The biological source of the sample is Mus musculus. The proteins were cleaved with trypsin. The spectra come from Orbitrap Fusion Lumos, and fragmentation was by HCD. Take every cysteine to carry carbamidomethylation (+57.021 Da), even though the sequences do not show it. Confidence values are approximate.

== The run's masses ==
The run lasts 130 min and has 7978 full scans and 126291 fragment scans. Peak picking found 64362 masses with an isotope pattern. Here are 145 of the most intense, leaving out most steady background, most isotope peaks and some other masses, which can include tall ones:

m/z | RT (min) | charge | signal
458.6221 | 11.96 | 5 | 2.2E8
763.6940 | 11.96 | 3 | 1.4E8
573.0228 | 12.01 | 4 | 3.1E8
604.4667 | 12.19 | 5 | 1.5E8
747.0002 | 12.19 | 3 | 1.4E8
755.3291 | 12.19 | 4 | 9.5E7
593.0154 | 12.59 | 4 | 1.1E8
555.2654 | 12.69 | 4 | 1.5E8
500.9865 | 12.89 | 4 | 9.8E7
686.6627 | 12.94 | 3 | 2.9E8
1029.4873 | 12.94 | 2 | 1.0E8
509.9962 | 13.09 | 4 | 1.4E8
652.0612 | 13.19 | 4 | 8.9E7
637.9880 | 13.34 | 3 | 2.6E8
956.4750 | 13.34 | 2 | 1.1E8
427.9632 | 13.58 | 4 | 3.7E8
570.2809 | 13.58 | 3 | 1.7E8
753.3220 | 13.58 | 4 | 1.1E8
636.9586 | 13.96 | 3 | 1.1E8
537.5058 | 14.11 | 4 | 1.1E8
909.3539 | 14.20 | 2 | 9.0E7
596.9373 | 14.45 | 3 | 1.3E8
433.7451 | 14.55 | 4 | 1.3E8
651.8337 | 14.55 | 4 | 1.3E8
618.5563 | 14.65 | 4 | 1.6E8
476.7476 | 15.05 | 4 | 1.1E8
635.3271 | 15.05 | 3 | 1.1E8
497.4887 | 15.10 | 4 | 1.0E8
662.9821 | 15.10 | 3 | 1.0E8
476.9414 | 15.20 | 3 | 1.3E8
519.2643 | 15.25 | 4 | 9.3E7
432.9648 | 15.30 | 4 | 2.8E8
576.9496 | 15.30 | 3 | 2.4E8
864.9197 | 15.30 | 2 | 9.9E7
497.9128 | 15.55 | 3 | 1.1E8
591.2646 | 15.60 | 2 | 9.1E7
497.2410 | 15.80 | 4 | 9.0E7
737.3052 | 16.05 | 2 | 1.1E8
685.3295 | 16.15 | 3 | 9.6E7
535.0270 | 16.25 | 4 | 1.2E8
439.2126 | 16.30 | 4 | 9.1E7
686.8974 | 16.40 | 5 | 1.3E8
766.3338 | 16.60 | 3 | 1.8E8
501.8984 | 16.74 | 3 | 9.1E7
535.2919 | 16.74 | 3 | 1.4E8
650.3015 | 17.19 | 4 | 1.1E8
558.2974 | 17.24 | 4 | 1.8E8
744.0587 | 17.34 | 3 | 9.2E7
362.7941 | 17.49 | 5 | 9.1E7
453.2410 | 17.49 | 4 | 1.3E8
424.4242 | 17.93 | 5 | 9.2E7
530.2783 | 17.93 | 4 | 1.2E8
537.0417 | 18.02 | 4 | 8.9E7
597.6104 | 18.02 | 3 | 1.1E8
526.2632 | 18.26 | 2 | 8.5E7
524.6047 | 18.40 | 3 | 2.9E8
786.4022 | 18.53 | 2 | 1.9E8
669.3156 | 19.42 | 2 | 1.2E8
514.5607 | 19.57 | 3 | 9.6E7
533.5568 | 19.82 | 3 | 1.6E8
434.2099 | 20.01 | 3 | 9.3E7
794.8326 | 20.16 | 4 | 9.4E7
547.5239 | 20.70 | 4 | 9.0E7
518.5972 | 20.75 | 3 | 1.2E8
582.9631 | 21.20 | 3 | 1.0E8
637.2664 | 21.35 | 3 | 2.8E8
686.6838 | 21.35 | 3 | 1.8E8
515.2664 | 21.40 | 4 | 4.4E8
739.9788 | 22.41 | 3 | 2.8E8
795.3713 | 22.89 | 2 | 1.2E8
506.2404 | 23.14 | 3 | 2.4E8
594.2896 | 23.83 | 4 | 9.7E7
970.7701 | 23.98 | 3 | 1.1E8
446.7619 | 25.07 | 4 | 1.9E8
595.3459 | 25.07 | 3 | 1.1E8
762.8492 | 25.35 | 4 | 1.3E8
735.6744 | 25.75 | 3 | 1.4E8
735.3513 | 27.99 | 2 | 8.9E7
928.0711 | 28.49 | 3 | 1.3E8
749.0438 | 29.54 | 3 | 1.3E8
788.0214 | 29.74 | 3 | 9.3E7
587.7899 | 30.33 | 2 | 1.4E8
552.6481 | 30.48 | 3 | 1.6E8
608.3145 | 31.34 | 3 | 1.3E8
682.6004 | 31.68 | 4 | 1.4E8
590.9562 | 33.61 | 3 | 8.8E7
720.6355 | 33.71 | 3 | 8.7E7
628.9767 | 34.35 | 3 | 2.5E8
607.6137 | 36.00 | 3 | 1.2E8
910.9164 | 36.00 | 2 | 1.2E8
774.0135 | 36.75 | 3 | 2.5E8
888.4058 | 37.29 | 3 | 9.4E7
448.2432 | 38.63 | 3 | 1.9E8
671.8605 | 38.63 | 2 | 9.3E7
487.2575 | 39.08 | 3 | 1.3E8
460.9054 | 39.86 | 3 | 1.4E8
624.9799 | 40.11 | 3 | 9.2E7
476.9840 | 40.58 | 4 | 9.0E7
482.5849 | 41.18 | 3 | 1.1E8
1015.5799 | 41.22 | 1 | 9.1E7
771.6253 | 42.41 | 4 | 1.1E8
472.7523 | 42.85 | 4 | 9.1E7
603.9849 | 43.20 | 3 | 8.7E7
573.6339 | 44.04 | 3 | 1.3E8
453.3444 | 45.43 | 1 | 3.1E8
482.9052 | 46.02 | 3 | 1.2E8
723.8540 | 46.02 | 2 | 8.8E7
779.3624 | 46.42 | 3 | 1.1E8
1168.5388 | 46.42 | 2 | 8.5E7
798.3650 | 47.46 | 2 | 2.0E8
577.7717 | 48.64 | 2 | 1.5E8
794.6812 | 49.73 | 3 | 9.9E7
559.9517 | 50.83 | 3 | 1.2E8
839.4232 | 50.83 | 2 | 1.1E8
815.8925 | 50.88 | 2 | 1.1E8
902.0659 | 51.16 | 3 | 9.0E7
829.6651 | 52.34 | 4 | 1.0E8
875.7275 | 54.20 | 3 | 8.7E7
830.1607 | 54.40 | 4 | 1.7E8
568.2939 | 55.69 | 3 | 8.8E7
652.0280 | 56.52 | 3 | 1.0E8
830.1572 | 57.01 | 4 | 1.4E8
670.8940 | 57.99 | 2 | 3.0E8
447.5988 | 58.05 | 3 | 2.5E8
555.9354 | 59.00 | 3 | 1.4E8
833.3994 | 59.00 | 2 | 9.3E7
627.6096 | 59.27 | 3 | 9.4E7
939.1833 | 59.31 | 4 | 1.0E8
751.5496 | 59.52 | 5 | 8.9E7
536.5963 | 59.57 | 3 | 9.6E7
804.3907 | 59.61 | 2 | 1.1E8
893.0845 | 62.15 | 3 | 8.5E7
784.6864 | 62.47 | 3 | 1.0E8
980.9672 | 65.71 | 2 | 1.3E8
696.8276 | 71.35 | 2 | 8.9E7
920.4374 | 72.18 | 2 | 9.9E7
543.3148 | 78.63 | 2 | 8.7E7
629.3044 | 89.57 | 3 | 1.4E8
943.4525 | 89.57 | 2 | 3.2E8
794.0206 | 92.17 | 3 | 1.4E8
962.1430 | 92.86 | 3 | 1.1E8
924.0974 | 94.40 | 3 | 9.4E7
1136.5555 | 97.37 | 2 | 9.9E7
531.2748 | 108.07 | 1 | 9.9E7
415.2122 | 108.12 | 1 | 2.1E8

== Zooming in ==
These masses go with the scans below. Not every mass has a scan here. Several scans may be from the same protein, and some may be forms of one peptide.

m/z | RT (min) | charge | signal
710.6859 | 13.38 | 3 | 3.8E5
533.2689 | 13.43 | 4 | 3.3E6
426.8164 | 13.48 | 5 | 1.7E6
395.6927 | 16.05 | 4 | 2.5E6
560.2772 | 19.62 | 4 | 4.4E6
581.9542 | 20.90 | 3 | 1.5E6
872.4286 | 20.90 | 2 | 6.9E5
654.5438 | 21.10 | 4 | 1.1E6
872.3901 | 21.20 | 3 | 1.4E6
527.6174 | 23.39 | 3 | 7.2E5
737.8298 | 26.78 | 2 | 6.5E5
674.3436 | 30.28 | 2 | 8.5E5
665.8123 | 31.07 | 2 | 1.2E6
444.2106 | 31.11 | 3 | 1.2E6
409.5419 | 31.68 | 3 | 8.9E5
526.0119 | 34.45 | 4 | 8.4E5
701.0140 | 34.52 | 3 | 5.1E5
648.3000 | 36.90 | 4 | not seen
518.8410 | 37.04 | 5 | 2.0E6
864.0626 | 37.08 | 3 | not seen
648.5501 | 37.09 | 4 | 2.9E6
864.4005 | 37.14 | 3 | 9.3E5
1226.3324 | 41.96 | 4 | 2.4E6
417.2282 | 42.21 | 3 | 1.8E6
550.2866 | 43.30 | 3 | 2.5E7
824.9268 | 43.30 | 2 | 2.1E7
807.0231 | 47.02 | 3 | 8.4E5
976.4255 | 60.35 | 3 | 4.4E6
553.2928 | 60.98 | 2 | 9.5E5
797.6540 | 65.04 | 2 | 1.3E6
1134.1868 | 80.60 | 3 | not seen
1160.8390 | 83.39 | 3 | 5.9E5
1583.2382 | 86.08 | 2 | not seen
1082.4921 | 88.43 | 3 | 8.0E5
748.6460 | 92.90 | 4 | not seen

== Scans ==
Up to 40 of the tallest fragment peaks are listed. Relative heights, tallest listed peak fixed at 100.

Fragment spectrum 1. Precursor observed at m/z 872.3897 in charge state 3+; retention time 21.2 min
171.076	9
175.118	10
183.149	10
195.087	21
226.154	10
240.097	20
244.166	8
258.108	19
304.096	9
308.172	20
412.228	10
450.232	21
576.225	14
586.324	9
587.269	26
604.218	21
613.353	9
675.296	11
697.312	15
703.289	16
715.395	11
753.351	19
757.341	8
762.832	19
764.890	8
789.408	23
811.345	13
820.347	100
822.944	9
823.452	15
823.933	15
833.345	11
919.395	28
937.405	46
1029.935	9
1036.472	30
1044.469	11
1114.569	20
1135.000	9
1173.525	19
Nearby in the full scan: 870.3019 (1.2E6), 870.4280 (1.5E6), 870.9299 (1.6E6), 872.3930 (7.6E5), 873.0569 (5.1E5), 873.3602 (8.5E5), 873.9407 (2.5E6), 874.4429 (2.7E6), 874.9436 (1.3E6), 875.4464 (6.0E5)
Likeliest peptide: STSAPLTDSEKSDDHGSFPEDHAGK - 60% / none of these - 40%
What each peak is:
753.351,y7
258.108,b3-H2O
1044.469,y10
412.228,y4
171.076,b2-H2O
1029.935,y19^2
1135.000,y21^2

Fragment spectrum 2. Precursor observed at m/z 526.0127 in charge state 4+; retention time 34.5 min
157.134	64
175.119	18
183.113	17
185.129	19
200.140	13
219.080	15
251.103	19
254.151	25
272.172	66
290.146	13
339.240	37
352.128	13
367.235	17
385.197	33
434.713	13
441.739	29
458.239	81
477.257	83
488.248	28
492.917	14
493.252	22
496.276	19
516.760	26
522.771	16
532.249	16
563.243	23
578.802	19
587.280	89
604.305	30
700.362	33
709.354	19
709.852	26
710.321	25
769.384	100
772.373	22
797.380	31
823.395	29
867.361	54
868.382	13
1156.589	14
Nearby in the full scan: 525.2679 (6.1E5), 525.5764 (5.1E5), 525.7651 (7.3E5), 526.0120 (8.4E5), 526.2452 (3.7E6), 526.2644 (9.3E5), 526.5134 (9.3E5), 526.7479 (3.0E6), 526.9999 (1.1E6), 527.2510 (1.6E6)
Likeliest peptide: DMIAEASQVPKEPSKEDAR - 60% / none of these - 40%
What each peak is:
578.802,y10^2
175.119,y1
219.080,a2
1156.589,y10

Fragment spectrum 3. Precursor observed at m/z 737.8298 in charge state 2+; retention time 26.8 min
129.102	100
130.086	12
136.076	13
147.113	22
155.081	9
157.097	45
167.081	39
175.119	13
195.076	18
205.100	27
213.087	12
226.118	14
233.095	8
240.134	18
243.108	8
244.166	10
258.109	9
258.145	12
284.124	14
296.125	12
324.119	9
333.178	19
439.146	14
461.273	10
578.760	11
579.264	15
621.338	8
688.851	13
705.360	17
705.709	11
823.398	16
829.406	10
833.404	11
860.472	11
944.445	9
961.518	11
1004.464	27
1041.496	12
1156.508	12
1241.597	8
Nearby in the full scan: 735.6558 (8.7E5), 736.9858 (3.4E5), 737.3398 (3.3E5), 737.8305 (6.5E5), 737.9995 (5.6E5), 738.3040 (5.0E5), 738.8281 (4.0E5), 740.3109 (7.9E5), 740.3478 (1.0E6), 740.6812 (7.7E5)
Likeliest peptide: [Acetyl]-MNQTAS[Phospho]VSHHIK - 65% / [Acetyl]-MNQT[Phospho]ASVSHHIK - 15% / [Acetyl]-MNQTASVS[Phospho]HHIK - 10%
The site of the modification is ambiguous.
What each peak is (top candidate):
129.102,y1-H2O
147.113,y1
688.851,prec-H3PO4^2
1041.496,y9-H2O
130.086,y1-NH3
860.472,y8-H3PO4
961.518,y9-H3PO4
621.338,y5

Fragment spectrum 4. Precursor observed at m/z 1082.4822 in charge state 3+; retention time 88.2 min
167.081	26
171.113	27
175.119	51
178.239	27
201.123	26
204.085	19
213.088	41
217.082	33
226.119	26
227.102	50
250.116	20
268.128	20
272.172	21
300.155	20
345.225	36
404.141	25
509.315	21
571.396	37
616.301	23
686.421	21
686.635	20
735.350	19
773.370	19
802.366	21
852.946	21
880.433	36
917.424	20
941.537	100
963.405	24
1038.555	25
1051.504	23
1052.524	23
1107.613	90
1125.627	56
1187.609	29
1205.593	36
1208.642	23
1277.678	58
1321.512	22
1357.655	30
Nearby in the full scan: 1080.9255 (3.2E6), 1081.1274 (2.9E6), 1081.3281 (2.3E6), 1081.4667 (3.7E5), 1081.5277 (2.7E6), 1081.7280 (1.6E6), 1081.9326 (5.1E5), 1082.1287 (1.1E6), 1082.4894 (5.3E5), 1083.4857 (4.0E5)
Likeliest peptide: DTSSNDINGGVEPTPSTVS[Phospho]TPS[Phospho]PSADLLGLR at M+1 - 30% / DTSSNDINGGVEPTPST[Phospho]VSTPS[Phospho]PSADLLGLR at M+1 - 20% / DTSSNDINGGVEPTPSTVST[Phospho]PS[Phospho]PSADLLGLR at M+1 - 20% / DTSSNDINGGVEPTPS[Phospho]TVSTPS[Phospho]PSADLLGLR at M+1 - 10% / none of these - 20%
The site of the modification is ambiguous.
What each peak is (top candidate):
941.537,y9
1107.613,y11-H3PO4
175.119,y1
571.396,y5
1205.593,y11
345.225,y3
880.433,y17-H3PO4^2
217.082,b2
404.141,internal-SSND
686.421,y6
300.155,internal-ADL

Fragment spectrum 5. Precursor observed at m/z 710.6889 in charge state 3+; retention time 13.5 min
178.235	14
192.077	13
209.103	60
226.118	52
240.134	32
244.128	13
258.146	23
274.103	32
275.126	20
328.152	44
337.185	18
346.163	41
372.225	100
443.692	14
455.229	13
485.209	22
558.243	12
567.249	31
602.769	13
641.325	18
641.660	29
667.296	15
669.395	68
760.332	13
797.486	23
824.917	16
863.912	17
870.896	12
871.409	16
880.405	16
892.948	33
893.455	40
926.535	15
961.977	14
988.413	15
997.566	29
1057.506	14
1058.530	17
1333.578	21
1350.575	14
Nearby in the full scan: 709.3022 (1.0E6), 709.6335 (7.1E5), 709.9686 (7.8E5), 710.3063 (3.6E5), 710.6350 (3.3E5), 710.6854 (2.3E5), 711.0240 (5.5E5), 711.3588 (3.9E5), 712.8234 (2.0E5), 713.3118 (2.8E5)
Likeliest peptide: AHHHGGYGSTQAEKPSLPQK - 90%
What each peak is:
372.225,y3
669.395,y6
209.103,b2
226.118,internal-PQ
328.152,b3-H2O
346.163,b3
893.455,y17^2+i
892.948,y17^2
567.249,b11^2
997.566,y9
641.660,y18^3+i
258.146,y2-NH3
797.486,y7
1333.578,b13
275.126,internal-HH
641.325,y18^3
871.409,b17-NH3^2
926.535,y8
667.296,b13^2
443.692,b9-H2O^2
760.332,b7
602.769,b12^2
558.243,b11-H2O^2

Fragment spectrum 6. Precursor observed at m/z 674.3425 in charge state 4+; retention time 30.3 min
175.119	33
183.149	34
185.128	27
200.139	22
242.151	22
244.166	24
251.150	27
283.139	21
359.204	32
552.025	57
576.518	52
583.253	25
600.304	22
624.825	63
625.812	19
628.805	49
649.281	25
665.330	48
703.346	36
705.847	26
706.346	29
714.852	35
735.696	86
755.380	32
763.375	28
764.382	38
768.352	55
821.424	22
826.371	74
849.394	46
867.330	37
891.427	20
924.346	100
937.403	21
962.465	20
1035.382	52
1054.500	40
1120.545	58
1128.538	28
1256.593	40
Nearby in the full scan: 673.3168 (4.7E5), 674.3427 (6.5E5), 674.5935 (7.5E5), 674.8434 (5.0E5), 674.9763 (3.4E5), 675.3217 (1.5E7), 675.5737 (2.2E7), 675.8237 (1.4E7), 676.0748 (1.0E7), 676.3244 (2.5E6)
Likeliest peptide: LHHTQNLERDPSVLYQYQTHSK - 90%
What each peak is:
624.825,y10-H2O^2
1054.500,y8
764.382,b13^2
714.852,b12^2
755.380,b13-H2O^2
706.346,b12-NH3^2
763.375,y6
251.150,b2
705.847,b12-H2O^2
583.253,internal-YQYQ
600.304,y5
891.427,y7

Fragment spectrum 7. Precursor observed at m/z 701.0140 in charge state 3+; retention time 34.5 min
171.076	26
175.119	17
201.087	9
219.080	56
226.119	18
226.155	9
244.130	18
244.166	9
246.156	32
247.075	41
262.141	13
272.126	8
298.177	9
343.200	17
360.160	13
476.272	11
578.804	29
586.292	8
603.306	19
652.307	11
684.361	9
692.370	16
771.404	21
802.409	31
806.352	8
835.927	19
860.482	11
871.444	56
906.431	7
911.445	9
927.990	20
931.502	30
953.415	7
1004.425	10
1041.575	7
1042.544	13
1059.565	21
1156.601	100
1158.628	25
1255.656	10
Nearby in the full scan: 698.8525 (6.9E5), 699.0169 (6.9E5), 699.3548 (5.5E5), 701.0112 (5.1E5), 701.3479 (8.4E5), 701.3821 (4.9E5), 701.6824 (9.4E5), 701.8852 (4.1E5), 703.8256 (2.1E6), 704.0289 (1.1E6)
Likeliest peptide: DMIAEASQVPKEPSKEDAR - 99%
What each peak is:
1156.601,y10
219.080,a2
871.444,y16^2
247.075,b2
246.156,y2
802.409,y7
578.804,y10^2
771.404,y14^2
927.990,y17^2
835.927,y15^2
175.119,y1
692.370,y12^2
360.160,b3
1255.656,y11
226.155,internal-PK
201.087,internal-AE
272.126,internal-AEA

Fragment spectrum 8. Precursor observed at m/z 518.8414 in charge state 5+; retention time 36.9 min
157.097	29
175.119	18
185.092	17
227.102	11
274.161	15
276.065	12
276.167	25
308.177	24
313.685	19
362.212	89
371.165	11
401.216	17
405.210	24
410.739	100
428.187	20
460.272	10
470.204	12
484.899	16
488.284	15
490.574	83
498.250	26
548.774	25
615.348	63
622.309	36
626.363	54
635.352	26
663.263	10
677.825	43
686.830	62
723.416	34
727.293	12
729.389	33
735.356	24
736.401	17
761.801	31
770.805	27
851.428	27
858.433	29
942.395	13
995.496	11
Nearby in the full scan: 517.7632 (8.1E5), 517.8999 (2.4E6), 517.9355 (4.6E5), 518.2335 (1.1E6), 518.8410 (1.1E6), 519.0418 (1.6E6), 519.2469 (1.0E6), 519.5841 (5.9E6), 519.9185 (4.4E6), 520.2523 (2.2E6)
Likeliest peptide: DCYKEEEHFSQSMVPPPKPER - 99%
What each peak is:
410.739,y7^2
362.212,y6^2
626.363,y5
723.416,y6
761.801,b12-H2O^2
770.805,b12^2
313.685,y5^2
175.119,y1
401.216,y3
274.161,y7^3
727.293,b11^2
276.065,b2
663.263,b10^2
460.272,y8^2
Probably co-isolated: SPEFTHENPLETR, charge 3, m/z 519.58; its peaks: b2 185.092, y2 276.167, y3 405.210, y5 615.348, y6 729.389, y7 858.433, b8 942.395, y8 995.496

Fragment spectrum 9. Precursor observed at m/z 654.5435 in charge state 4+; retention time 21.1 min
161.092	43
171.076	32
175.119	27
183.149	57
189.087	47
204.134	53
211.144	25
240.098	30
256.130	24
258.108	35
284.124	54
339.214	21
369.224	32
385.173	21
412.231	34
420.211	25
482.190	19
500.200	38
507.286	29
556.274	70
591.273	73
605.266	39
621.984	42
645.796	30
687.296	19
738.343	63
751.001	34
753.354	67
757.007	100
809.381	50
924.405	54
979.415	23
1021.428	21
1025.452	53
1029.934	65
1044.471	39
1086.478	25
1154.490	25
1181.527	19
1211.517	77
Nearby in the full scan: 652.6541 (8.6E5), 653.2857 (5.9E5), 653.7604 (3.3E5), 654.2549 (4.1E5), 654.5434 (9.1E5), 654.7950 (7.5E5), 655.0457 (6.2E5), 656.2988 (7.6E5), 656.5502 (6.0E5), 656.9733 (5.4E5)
Likeliest peptide: STSAPLTDSEKSDDHGSFPEDHAGK - 90%
What each peak is:
757.007,y21^3
591.273,y11^2
753.354,y7
1029.934,y19^2
183.149,internal-PL-CO
204.134,y2
189.087,b2
161.092,a2
1044.471,y10
258.108,b3-H2O
412.231,y4
171.076,b2-H2O
211.144,internal-PL
1086.478,y20^2
256.130,internal-SAP
979.415,y18^2
1021.428,y19-NH3^2
1181.527,y11

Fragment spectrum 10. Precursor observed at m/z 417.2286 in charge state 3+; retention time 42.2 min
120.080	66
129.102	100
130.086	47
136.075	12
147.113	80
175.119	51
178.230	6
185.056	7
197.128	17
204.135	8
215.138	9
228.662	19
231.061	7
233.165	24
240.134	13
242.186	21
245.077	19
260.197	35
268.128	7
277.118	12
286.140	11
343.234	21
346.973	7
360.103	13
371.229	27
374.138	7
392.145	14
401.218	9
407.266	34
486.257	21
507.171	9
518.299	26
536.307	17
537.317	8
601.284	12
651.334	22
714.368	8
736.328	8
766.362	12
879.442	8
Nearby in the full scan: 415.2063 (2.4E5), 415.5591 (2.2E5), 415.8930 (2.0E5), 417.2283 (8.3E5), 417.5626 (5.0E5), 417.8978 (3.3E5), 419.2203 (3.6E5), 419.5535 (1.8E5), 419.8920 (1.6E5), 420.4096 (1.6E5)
Likeliest peptide: LKEIDDEFIK - 99%
What each peak is:
129.102,y1-H2O
147.113,y1
120.080,immonium F
130.086,y1-NH3
260.197,y2
407.266,y3
371.229,b3
518.299,y4-H2O
651.334,y5
242.186,b2
486.257,internal-KEID
343.234,a3
245.077,internal-DE
536.307,y4
392.145,internal-DEF
360.103,internal-DDE
277.118,internal-EF
766.362,y6
507.171,internal-DDEF
714.368,b6
204.135,y3^2
879.442,y7
374.138,internal-DEF-H2O
231.061,internal-DD

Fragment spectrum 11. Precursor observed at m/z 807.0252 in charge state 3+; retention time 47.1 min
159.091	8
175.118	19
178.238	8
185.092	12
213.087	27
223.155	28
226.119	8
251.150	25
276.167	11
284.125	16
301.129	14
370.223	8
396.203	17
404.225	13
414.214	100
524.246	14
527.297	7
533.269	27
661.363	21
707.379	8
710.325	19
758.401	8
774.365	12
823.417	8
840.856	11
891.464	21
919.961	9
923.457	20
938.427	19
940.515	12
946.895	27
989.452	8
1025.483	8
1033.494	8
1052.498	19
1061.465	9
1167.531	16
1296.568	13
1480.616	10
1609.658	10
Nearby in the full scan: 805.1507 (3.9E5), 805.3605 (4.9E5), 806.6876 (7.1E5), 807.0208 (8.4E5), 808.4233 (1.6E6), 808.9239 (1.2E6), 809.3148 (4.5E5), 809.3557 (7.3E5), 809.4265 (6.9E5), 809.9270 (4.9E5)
Likeliest peptide: IYHLPDAES[Dehydrated]DEDEDFKEQTR - 50% / IYHLPDAESD[Dehydrated]EDEDFKEQTR - 35% / none of these - 15%
The site of the modification is ambiguous.
What each peak is (top candidate):
414.214,b3
223.155,internal-HL-CO
946.895,y16^2
213.087,internal-PD
533.269,y4
251.150,internal-HL
661.363,y5
923.457,y7
175.118,y1
1052.498,y8
396.203,b3-H2O
284.125,internal-PDA
1167.531,y9
301.129,internal-YH
1296.568,y10
404.225,y3
185.092,internal-PD-CO
276.167,y2
840.856,y14^2
1609.658,y13
1480.616,y12
527.297,b4

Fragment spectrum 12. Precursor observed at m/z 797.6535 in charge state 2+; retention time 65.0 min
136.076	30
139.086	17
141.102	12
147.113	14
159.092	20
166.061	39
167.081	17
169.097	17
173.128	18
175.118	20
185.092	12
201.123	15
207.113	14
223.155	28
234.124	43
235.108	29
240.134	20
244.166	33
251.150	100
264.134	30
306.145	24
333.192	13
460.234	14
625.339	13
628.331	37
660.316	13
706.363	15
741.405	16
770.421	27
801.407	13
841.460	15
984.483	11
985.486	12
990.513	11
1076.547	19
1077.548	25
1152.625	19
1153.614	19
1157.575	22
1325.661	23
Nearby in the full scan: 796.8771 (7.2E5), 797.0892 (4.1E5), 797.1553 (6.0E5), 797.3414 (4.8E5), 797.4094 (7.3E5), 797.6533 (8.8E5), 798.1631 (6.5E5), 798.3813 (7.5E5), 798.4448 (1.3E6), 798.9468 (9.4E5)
Likeliest peptide: no reliable match

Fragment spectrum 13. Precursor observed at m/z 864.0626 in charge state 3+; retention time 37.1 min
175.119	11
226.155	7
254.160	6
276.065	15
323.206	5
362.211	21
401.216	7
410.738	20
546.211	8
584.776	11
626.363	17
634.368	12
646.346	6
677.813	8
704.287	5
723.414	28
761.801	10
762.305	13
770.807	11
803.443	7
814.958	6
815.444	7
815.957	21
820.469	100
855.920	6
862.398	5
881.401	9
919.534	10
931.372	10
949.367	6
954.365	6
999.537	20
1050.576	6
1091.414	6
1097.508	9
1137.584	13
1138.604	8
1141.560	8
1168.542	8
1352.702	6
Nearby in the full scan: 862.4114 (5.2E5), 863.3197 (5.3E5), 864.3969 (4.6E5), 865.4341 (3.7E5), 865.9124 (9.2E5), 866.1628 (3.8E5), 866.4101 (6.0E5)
The same neutral mass as scan 8, in a different charge state and at about the same time. Recurring here: that scan's b2, b12^2, y1, y3, y5, y6, y6^2 and y7^2.
Likeliest peptide: DCYKEEEHFSQSMVPPPKPER - 99%
What each peak is:
820.469,y7
723.414,y6
362.211,y6^2
410.738,y7^2
626.363,y5
276.065,b2
762.305,b12-H2O^2+i
175.119,y1
770.807,b12^2
919.534,y8
761.801,b12-H2O^2
546.211,b8^2
803.443,y7-NH3
401.216,y3
226.155,internal-PK
1352.702,y12
1050.576,y9
1091.414,b8
954.365,b7
323.206,internal-PPK

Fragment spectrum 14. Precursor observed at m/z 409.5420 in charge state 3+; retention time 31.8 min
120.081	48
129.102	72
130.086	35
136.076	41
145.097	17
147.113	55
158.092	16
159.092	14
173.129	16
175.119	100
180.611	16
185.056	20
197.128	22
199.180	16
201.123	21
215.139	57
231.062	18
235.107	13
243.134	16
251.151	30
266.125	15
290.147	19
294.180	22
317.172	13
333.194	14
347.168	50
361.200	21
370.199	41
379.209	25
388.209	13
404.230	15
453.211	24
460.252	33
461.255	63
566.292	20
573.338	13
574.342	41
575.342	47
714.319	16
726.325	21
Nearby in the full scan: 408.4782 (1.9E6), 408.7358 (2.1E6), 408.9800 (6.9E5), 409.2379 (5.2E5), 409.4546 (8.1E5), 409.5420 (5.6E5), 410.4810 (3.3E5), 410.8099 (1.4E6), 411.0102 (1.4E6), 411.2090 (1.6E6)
Likeliest peptide: HLHLCIYDR - 99%
What each peak is:
175.119,y1
370.199,b3-H2O
136.076,immonium Y
251.151,b2
453.211,y3
726.325,y5
566.292,y4
290.147,y2
158.092,y1-NH3
388.209,b3

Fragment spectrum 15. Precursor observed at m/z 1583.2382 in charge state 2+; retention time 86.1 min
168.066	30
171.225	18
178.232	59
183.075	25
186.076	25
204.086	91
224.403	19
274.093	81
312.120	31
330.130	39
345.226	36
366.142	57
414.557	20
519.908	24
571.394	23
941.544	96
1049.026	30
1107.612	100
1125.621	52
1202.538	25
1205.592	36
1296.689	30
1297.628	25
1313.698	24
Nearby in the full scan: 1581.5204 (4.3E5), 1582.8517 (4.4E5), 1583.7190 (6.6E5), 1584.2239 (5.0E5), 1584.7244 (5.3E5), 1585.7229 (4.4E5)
Likeliest peptide: DTSSNDINGGVEPTPSTVSTPS[Phospho]PSADLLGLR at M+1 - 35% / DTSSNDINGGVEPT[Phospho]PSTVSTPSPSADLLGLR at M+1 - 5% / none of these - 60%
The site of the modification is ambiguous.
What each peak is (top candidate):
1107.612,y11-H3PO4
941.544,y9
345.226,y3
1205.592,y11
571.394,y5

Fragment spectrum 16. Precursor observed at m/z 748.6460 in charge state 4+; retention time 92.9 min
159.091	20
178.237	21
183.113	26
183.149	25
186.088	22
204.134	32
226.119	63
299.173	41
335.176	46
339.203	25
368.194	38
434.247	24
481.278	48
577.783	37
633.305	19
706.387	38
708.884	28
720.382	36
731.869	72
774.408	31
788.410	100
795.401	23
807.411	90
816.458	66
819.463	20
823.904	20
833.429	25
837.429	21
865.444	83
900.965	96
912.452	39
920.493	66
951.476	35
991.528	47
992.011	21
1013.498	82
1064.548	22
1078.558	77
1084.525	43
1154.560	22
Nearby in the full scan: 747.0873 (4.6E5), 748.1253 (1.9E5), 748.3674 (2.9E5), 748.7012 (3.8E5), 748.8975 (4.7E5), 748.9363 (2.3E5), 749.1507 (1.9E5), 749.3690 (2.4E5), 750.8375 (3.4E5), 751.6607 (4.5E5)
Likeliest peptide: KVADALANAAGHLDDLPGALSALSDLHAHK - 90%
What each peak is:
788.410,b16^2
900.965,b19^2
807.411,y7
865.444,b18^2
1078.558,y10
731.869,b15^2
920.493,y8
226.119,internal-PGA
991.528,y9
299.173,internal-LAN
720.382,y6
708.884,y14^2
339.203,internal-LPGA
186.088,internal-AN
992.011,b21-H2O^2

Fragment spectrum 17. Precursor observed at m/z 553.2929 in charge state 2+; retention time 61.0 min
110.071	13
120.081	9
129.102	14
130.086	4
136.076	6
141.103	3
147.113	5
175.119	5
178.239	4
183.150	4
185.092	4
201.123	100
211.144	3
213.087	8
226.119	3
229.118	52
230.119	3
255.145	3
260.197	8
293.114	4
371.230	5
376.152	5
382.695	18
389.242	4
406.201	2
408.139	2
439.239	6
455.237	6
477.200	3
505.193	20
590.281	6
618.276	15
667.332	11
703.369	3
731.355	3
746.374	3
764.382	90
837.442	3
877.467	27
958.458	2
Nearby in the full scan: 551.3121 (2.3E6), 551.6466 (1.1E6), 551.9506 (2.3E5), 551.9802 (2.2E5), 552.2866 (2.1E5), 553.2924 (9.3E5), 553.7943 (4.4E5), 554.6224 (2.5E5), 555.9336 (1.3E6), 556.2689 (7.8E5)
Likeliest peptide: DILPDYELK - 95%
What each peak is:
201.123,a2
764.382,y6
229.118,b2
877.467,y7
505.193,internal-PDYE
382.695,y6^2
618.276,internal-PDYEL
129.102,y1-H2O
667.332,y5
213.087,internal-PD
260.197,y2
439.239,y7^2
136.076,immonium Y
371.230,y3-H2O
376.152,internal-PDY
147.113,y1
185.092,internal-PD-CO
293.114,internal-YE
183.150,internal-LP-CO
130.086,y1-NH3
389.242,y3
211.144,internal-LP
746.374,y6-H2O
408.139,internal-DYE

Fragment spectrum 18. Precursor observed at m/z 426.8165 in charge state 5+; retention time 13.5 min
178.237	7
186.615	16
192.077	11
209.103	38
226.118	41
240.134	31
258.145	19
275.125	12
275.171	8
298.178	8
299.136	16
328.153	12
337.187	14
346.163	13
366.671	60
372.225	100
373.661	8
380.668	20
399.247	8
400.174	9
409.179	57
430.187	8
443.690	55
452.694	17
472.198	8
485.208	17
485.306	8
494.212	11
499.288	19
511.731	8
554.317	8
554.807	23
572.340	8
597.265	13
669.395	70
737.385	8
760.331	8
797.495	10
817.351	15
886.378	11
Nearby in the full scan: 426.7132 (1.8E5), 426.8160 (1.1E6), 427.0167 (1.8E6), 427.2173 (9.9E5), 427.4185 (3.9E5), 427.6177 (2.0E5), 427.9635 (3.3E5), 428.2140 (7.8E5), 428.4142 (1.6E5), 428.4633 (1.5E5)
Same neutral mass as scan 5, in a different charge state and at about the same time. Recurring here: scan 5's b2, b3, b7, y3, y6 and y7.
Likeliest peptide: AHHHGGYGSTQAEKPSLPQK - 99%
What each peak is:
372.225,y3
669.395,y6
409.179,b8^2
443.690,b9-H2O^2
226.118,internal-PQ
209.103,b2
554.807,y10-NH3^2
380.668,b7^2
258.145,y2-NH3
499.288,y9^2
452.694,b9^2
299.136,b6^2
186.615,y3^2
817.351,b8
597.265,b6
346.163,b3
328.153,b3-H2O
275.125,internal-HH
886.378,b9-H2O
494.212,b10-H2O^2
797.495,y7
400.174,b8-H2O^2
275.171,y2
760.331,b7
399.247,y7^2
554.317,y10-H2O^2
572.340,y5
298.178,internal-PSL
485.306,y4

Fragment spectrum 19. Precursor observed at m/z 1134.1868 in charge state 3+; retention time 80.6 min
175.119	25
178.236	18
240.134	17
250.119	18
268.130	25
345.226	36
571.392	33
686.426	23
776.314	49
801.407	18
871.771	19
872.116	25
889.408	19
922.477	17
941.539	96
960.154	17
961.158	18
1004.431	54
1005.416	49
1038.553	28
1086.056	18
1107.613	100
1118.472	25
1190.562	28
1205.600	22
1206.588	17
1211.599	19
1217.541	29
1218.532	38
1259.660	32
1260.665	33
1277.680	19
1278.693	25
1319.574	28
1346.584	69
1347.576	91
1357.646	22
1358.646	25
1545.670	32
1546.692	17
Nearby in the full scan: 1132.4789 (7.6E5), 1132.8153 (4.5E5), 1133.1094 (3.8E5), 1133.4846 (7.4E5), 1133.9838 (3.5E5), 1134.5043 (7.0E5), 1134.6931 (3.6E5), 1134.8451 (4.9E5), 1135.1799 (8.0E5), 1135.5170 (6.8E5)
Likeliest peptide: RDTSSNDINGGVEPTPSTVST[Phospho]PS[Phospho]PSADLLGLR - 40% / RDTSSNDINGGVEPT[Phospho]PSTVSTPS[Phospho]PSADLLGLR - 20% / RDTSSNDINGGVEPTPSTVS[Phospho]TPS[Phospho]PSADLLGLR - 15% / RDTSSNDINGGVEPTPS[Phospho]TVSTPS[Phospho]PSADLLGLR - 5% / none of these - 20%
The site of the modification is ambiguous.
What each peak is (top candidate):
1107.613,y11-H3PO4
941.539,y9
776.314,b7
345.226,y3
571.392,y5
1190.562,y23-H2O^2
175.119,y1
686.426,y6
1205.600,y11
889.408,b8

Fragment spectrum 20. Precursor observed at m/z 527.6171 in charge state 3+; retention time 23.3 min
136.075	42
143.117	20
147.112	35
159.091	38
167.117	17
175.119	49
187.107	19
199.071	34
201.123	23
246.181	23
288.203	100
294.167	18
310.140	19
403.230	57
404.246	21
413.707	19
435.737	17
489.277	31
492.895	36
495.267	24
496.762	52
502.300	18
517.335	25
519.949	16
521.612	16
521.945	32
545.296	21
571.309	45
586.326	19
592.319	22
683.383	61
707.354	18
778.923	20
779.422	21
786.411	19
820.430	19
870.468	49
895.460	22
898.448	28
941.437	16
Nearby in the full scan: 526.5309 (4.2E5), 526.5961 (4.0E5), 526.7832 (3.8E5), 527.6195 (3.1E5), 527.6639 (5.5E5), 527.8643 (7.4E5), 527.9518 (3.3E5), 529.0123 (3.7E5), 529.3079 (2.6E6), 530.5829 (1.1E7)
Likeliest peptide: RHPPTPPDPSGGLPR - 90%
What each peak is:
683.383,y7
496.762,y10^2
175.119,y1
571.309,b5-H2O
521.945,prec-NH3^3
898.448,b8
895.460,y9
586.326,y6
310.140,internal-PPD
187.107,b3-H2O^2
294.167,b2
521.612,prec-H2O^3

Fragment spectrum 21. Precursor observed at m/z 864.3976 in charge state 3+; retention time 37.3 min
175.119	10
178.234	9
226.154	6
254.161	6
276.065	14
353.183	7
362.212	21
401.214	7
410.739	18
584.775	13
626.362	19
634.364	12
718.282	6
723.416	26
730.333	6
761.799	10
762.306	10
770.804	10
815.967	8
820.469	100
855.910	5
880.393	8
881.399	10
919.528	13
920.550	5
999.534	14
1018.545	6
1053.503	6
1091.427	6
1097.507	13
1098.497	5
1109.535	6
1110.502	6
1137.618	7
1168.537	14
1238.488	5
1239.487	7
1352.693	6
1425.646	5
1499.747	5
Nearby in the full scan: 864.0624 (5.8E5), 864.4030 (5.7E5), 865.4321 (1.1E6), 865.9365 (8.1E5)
Likeliest peptide: DCYKEEEHFSQSMVPPPKPER at M+1 - 99%
What each peak is:
820.469,y7
723.416,y6
362.212,y6^2
626.362,y5
410.739,y7^2
276.065,b2
919.528,y8
770.804,b12^2
762.306,b12-H2O^2+i
175.119,y1
761.799,b12-H2O^2
401.214,y3
1137.618,y10
1239.487,b9+i
226.154,internal-PK
718.282,b11-H2O^2
1352.693,y12
1238.488,b9

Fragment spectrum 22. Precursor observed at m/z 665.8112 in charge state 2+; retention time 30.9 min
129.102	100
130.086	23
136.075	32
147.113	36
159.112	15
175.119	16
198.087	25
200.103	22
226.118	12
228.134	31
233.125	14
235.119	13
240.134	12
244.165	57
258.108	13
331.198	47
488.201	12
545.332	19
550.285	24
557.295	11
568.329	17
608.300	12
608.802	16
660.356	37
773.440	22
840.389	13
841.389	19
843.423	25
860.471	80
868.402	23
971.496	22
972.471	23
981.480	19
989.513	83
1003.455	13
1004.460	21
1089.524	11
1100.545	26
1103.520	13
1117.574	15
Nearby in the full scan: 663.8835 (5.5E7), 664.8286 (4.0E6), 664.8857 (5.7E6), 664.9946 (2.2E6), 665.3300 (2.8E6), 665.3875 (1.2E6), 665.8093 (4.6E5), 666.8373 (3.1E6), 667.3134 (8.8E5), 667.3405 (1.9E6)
Likeliest peptide: DDKEYQEYLK - 99%
What each peak is:
129.102,y1-H2O
147.113,y1
136.075,immonium Y
1100.545,y8
843.423,y6
130.086,y1-NH3
972.471,y7
608.802,y9^2+i
488.201,b4
608.300,y9^2

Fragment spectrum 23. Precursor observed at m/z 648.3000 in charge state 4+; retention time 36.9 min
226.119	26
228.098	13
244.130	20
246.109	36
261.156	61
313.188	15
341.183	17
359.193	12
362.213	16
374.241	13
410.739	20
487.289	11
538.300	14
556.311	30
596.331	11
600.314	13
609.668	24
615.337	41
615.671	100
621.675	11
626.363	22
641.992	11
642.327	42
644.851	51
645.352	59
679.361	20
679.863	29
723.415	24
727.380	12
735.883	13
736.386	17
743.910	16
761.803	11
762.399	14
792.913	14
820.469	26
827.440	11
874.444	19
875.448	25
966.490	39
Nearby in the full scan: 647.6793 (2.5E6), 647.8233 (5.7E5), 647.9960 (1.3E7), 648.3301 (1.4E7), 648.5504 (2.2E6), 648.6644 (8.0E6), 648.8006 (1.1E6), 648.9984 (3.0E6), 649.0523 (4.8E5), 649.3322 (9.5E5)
The same neutral mass as scan 8, at another charge and at about the same time. Recurring here: that scan's y5, y6, y6^2 and y7^2.
Likeliest peptide: DCYKEEEHFSQSMVPPPKPER - 60% / none of these - 40%
What each peak is:
820.469,y7
723.415,y6
626.363,y5
410.739,y7^2
874.444,y15-H2O^2
362.213,y6^2
761.803,b12-H2O^2

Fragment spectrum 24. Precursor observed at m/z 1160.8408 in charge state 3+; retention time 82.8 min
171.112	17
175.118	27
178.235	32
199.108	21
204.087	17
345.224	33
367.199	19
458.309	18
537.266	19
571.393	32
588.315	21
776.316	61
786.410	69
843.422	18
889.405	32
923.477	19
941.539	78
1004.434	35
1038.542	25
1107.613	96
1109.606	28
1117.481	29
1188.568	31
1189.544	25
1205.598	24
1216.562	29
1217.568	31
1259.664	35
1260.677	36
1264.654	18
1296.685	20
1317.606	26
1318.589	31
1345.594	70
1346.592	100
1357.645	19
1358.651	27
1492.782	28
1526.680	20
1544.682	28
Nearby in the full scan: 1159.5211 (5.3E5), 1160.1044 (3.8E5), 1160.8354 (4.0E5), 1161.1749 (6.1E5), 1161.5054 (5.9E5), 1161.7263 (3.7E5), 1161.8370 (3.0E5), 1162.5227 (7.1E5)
Likeliest peptide: RDTSSNDINGGVEPT[Phospho]PSTVST[Phospho]PS[Phospho]PSADLLGLR - 30% / RDTSSNDINGGVEPTPS[Phospho]TVST[Phospho]PS[Phospho]PSADLLGLR - 10% / RDTSSNDINGGVEPT[Phospho]PSTVS[Phospho]TPS[Phospho]PSADLLGLR - 10% / RDTSSNDINGGVEPTPSTVS[Phospho]T[Phospho]PS[Phospho]PSADLLGLR - 10% / none of these - 40%
The site of the modification is ambiguous.
What each peak is (top candidate):
1346.592,b13+i
1107.613,y11-H3PO4
941.539,y9
1345.594,b13
776.316,b7
1004.434,b19^2
345.224,y3
571.393,y5
889.405,b8
1217.568,b12+i
1188.568,y11-NH3
1216.562,b12
1117.481,b11
175.118,y1
1317.606,a13
1205.598,y11
458.309,y4
171.112,internal-LG

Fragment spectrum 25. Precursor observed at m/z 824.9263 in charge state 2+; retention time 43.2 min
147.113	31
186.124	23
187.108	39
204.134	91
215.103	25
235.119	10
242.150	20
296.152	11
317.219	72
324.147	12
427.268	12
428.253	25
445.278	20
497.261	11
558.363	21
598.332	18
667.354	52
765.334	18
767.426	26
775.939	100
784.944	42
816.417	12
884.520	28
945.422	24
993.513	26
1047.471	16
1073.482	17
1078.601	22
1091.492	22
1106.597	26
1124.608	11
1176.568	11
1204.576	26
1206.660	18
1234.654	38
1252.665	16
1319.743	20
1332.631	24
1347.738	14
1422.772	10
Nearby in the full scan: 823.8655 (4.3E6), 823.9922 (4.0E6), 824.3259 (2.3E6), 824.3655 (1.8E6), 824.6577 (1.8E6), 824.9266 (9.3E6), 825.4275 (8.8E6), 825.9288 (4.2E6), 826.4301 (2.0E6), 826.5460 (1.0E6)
Likeliest peptide: DVINRS[Phospho]PTQLQLGK - 99%
What each peak is:
775.939,prec-H3PO4^2
204.134,y2
317.219,y3
667.354,b6-H3PO4
187.108,a2
1234.654,b11-H3PO4
147.113,y1
884.520,y8
1204.576,b10
1106.597,b10-H3PO4
993.513,b9-H3PO4
428.253,y4-NH3
215.103,b2
1332.631,b11
945.422,b8-H2O
186.124,y2-H2O
1091.492,b9
558.363,y5
242.150,internal-QL
445.278,y4
598.332,b5
765.334,b6
1073.482,b9-H2O
1347.738,b12-H3PO4
816.417,prec-NH3^2
427.268,y4-H2O
497.261,b9-H3PO4^2

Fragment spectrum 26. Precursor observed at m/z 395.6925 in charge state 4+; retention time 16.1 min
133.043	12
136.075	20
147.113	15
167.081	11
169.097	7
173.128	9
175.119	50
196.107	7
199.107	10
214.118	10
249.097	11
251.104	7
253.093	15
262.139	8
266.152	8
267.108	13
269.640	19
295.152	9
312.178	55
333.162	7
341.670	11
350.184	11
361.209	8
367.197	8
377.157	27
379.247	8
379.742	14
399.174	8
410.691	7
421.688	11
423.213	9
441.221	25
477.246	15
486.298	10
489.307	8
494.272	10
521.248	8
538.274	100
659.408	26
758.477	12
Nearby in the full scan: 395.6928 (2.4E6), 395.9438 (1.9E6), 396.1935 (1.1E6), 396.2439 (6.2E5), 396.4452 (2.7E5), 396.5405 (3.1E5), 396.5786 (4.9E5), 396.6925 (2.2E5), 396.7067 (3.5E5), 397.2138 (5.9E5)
Likeliest peptide: KLHDMGCSLPEHR - 99%
What each peak is:
538.274,y4
312.178,y2
175.119,y1
441.221,y3
269.640,y4^2
477.246,b4-NH3
253.093,internal-HD
267.108,internal-EH
133.043,immonium C(cam)
421.688,b7^2
249.097,internal-EH-H2O
341.670,b6^2
494.272,b4
423.213,y3-H2O
295.152,y2-NH3
379.247,b3
521.248,y4-NH3

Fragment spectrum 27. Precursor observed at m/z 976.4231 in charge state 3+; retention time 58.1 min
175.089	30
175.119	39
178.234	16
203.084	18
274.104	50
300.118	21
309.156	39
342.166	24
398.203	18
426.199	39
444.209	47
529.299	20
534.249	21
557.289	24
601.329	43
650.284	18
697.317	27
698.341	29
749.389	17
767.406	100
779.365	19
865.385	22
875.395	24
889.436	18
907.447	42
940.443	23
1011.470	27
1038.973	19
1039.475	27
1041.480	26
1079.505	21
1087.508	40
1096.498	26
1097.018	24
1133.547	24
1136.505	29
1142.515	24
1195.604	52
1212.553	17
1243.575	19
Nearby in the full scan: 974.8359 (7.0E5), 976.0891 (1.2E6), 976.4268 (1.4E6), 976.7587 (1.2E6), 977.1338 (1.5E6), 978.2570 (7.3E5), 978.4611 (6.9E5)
Likeliest peptide: AHHPLSGS[Phospho]PEENSSTATMAYMMATPAR at M+2 - 30% / AHHPLSGSPEENSS[Phospho]TATMAYMMATPAR at M+2 - 10% / AHHPLS[Phospho]GSPEENSSTATMAYMMATPAR at M+2 - 5% / AHHPLSGSPEENS[Phospho]STATMAYMMATPAR at M+2 - 5% / none of these - 50%
The site of the modification is ambiguous.
What each peak is (top candidate):
175.119,y1
1136.505,y22-H3PO4^2
1011.470,y9
1142.515,y10
940.443,y8
1243.575,y11

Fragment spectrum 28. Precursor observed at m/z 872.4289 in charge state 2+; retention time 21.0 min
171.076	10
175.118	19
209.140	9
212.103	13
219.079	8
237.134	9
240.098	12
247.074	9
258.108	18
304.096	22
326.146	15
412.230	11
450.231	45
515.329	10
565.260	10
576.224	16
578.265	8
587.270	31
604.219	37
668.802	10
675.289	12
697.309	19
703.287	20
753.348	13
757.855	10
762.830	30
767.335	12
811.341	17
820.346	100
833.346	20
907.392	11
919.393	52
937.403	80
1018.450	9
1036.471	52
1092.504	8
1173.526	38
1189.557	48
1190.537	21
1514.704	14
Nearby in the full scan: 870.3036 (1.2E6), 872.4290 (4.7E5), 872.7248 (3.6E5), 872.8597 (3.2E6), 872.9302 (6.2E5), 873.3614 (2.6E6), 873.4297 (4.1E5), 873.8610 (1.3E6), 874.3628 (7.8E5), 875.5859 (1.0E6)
Likeliest peptide: KTPNNPSCNTDLINR - 90%
What each peak is:
1189.557,y10
175.118,y1
1514.704,y13
757.855,y13^2
515.329,y4
1092.504,y9

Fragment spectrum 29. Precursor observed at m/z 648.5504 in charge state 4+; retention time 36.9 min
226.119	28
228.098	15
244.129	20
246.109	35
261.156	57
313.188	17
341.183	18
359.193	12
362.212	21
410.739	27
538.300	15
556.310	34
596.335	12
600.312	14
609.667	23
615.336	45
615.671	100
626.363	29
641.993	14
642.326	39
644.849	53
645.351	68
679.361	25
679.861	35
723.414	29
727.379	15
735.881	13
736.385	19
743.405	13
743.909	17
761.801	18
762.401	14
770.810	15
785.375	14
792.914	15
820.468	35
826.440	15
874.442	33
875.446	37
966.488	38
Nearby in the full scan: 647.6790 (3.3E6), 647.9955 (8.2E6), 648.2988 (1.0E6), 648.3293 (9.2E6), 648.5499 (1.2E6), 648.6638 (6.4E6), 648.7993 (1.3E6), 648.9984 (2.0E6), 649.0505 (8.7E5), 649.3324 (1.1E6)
Likeliest peptide: DCYKEEEHFSQSMVPPPKPER at M+1 - 60% / none of these - 40%
What each peak is:
820.468,y7
874.442,y15-H2O^2
723.414,y6
626.363,y5
410.739,y7^2
362.212,y6^2
761.801,b12-H2O^2
770.810,b12^2

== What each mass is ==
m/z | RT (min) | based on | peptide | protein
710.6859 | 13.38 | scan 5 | AHHHGGYGSTQAEKPSLPQK | Arhgap32
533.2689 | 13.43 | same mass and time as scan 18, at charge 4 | AHHHGGYGSTQAEKPSLPQK | Arhgap32
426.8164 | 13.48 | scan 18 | AHHHGGYGSTQAEKPSLPQK | Arhgap32
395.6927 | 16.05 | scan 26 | KLHDMGCSLPEHR | Arhgap32
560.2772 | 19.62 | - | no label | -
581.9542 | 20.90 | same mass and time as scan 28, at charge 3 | KTPNNPSCNTDLINR | Cacna2d1
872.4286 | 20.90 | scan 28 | KTPNNPSCNTDLINR | Cacna2d1
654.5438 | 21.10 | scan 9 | STSAPLTDSEKSDDHGSFPEDHAGK | Arhgap32
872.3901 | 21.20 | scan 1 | STSAPLTDSEKSDDHGSFPEDHAGK (uncertain) | Arhgap32, if the peptide is right
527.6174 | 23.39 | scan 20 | RHPPTPPDPSGGLPR | Gabbr1
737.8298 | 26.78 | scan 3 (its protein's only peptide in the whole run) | [Acetyl]-MNQTAS[Phospho]VSHHIK (site uncertain) | Dpp10 (rests on one peptide)
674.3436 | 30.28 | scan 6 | LHHTQNLERDPSVLYQYQTHSK | Arhgap32
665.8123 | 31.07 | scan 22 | DDKEYQEYLK | Ramac
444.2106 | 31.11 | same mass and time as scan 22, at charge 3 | DDKEYQEYLK | Ramac
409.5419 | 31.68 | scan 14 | HLHLCIYDR | Arhgap32
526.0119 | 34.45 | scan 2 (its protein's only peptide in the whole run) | DMIAEASQVPKEPSKEDAR (uncertain) | Mrpl58, if the peptide is right (rests on one peptide)
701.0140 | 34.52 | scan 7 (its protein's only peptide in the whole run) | DMIAEASQVPKEPSKEDAR | Mrpl58 (rests on one peptide)
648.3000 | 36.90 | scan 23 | DCYKEEEHFSQSMVPPPKPER (uncertain) | Arhgap32, if the peptide is right
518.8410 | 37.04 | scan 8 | DCYKEEEHFSQSMVPPPKPER | Arhgap32
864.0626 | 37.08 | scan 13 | DCYKEEEHFSQSMVPPPKPER | Arhgap32
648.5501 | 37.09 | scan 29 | DCYKEEEHFSQSMVPPPKPER at M+1 (uncertain) | Arhgap32, if the peptide is right
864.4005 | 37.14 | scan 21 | DCYKEEEHFSQSMVPPPKPER at M+1 | Arhgap32
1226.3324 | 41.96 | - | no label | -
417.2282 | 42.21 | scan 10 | LKEIDDEFIK | Atl1
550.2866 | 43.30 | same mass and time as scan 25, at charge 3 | DVINRS[Phospho]PTQLQLGK | Arhgap32
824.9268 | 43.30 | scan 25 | DVINRS[Phospho]PTQLQLGK | Arhgap32
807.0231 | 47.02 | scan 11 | IYHLPDAES[Dehydrated]DEDEDFKEQTR (site uncertain) | Septin2
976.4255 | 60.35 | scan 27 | AHHPLSGS[Phospho]PEENSSTATMAYMMATPAR at M+2 (only a guess) | Arhgap32, if the peptide is right
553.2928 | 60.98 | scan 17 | DILPDYELK | Gabbr1
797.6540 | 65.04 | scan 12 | no label | -
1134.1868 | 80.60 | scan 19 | RDTSSNDINGGVEPTPSTVST[Phospho]PS[Phospho]PSADLLGLR (only a guess) | Ap2a1, if the peptide is right
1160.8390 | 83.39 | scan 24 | RDTSSNDINGGVEPT[Phospho]PSTVST[Phospho]PS[Phospho]PSADLLGLR (only a guess) | Ap2a1, if the peptide is right
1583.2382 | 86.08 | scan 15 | DTSSNDINGGVEPTPSTVSTPS[Phospho]PSADLLGLR at M+1 (only a guess) | Ap2a1, if the peptide is right
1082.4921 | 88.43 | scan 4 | DTSSNDINGGVEPTPSTVS[Phospho]TPS[Phospho]PSADLLGLR at M+1 (only a guess) | Ap2a1, if the peptide is right
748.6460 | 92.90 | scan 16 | KVADALANAAGHLDDLPGALSALSDLHAHK | Hba-a1

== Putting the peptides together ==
- Scans 5, 6, 8, 9, 13, 14, 18, 21, 25 and 26: 7 peptides of Rho GTPase-activating protein 32 (Arhgap32, Q811P8). These scans cover residues 182-190, 947-960, 1168-1192, 1842-1861, 1869-1881, 1967-1987 and 1993-2014 of its 2089 residues. Scans 1, 23, 27 and 29 may belong here too.
- Scans 17 and 20: 2 peptides of Gamma-aminobutyric acid type B receptor subunit 1 (Gabbr1, Q9WV18). These scans cover residues 203-211 and 925-939 of its 960 residues.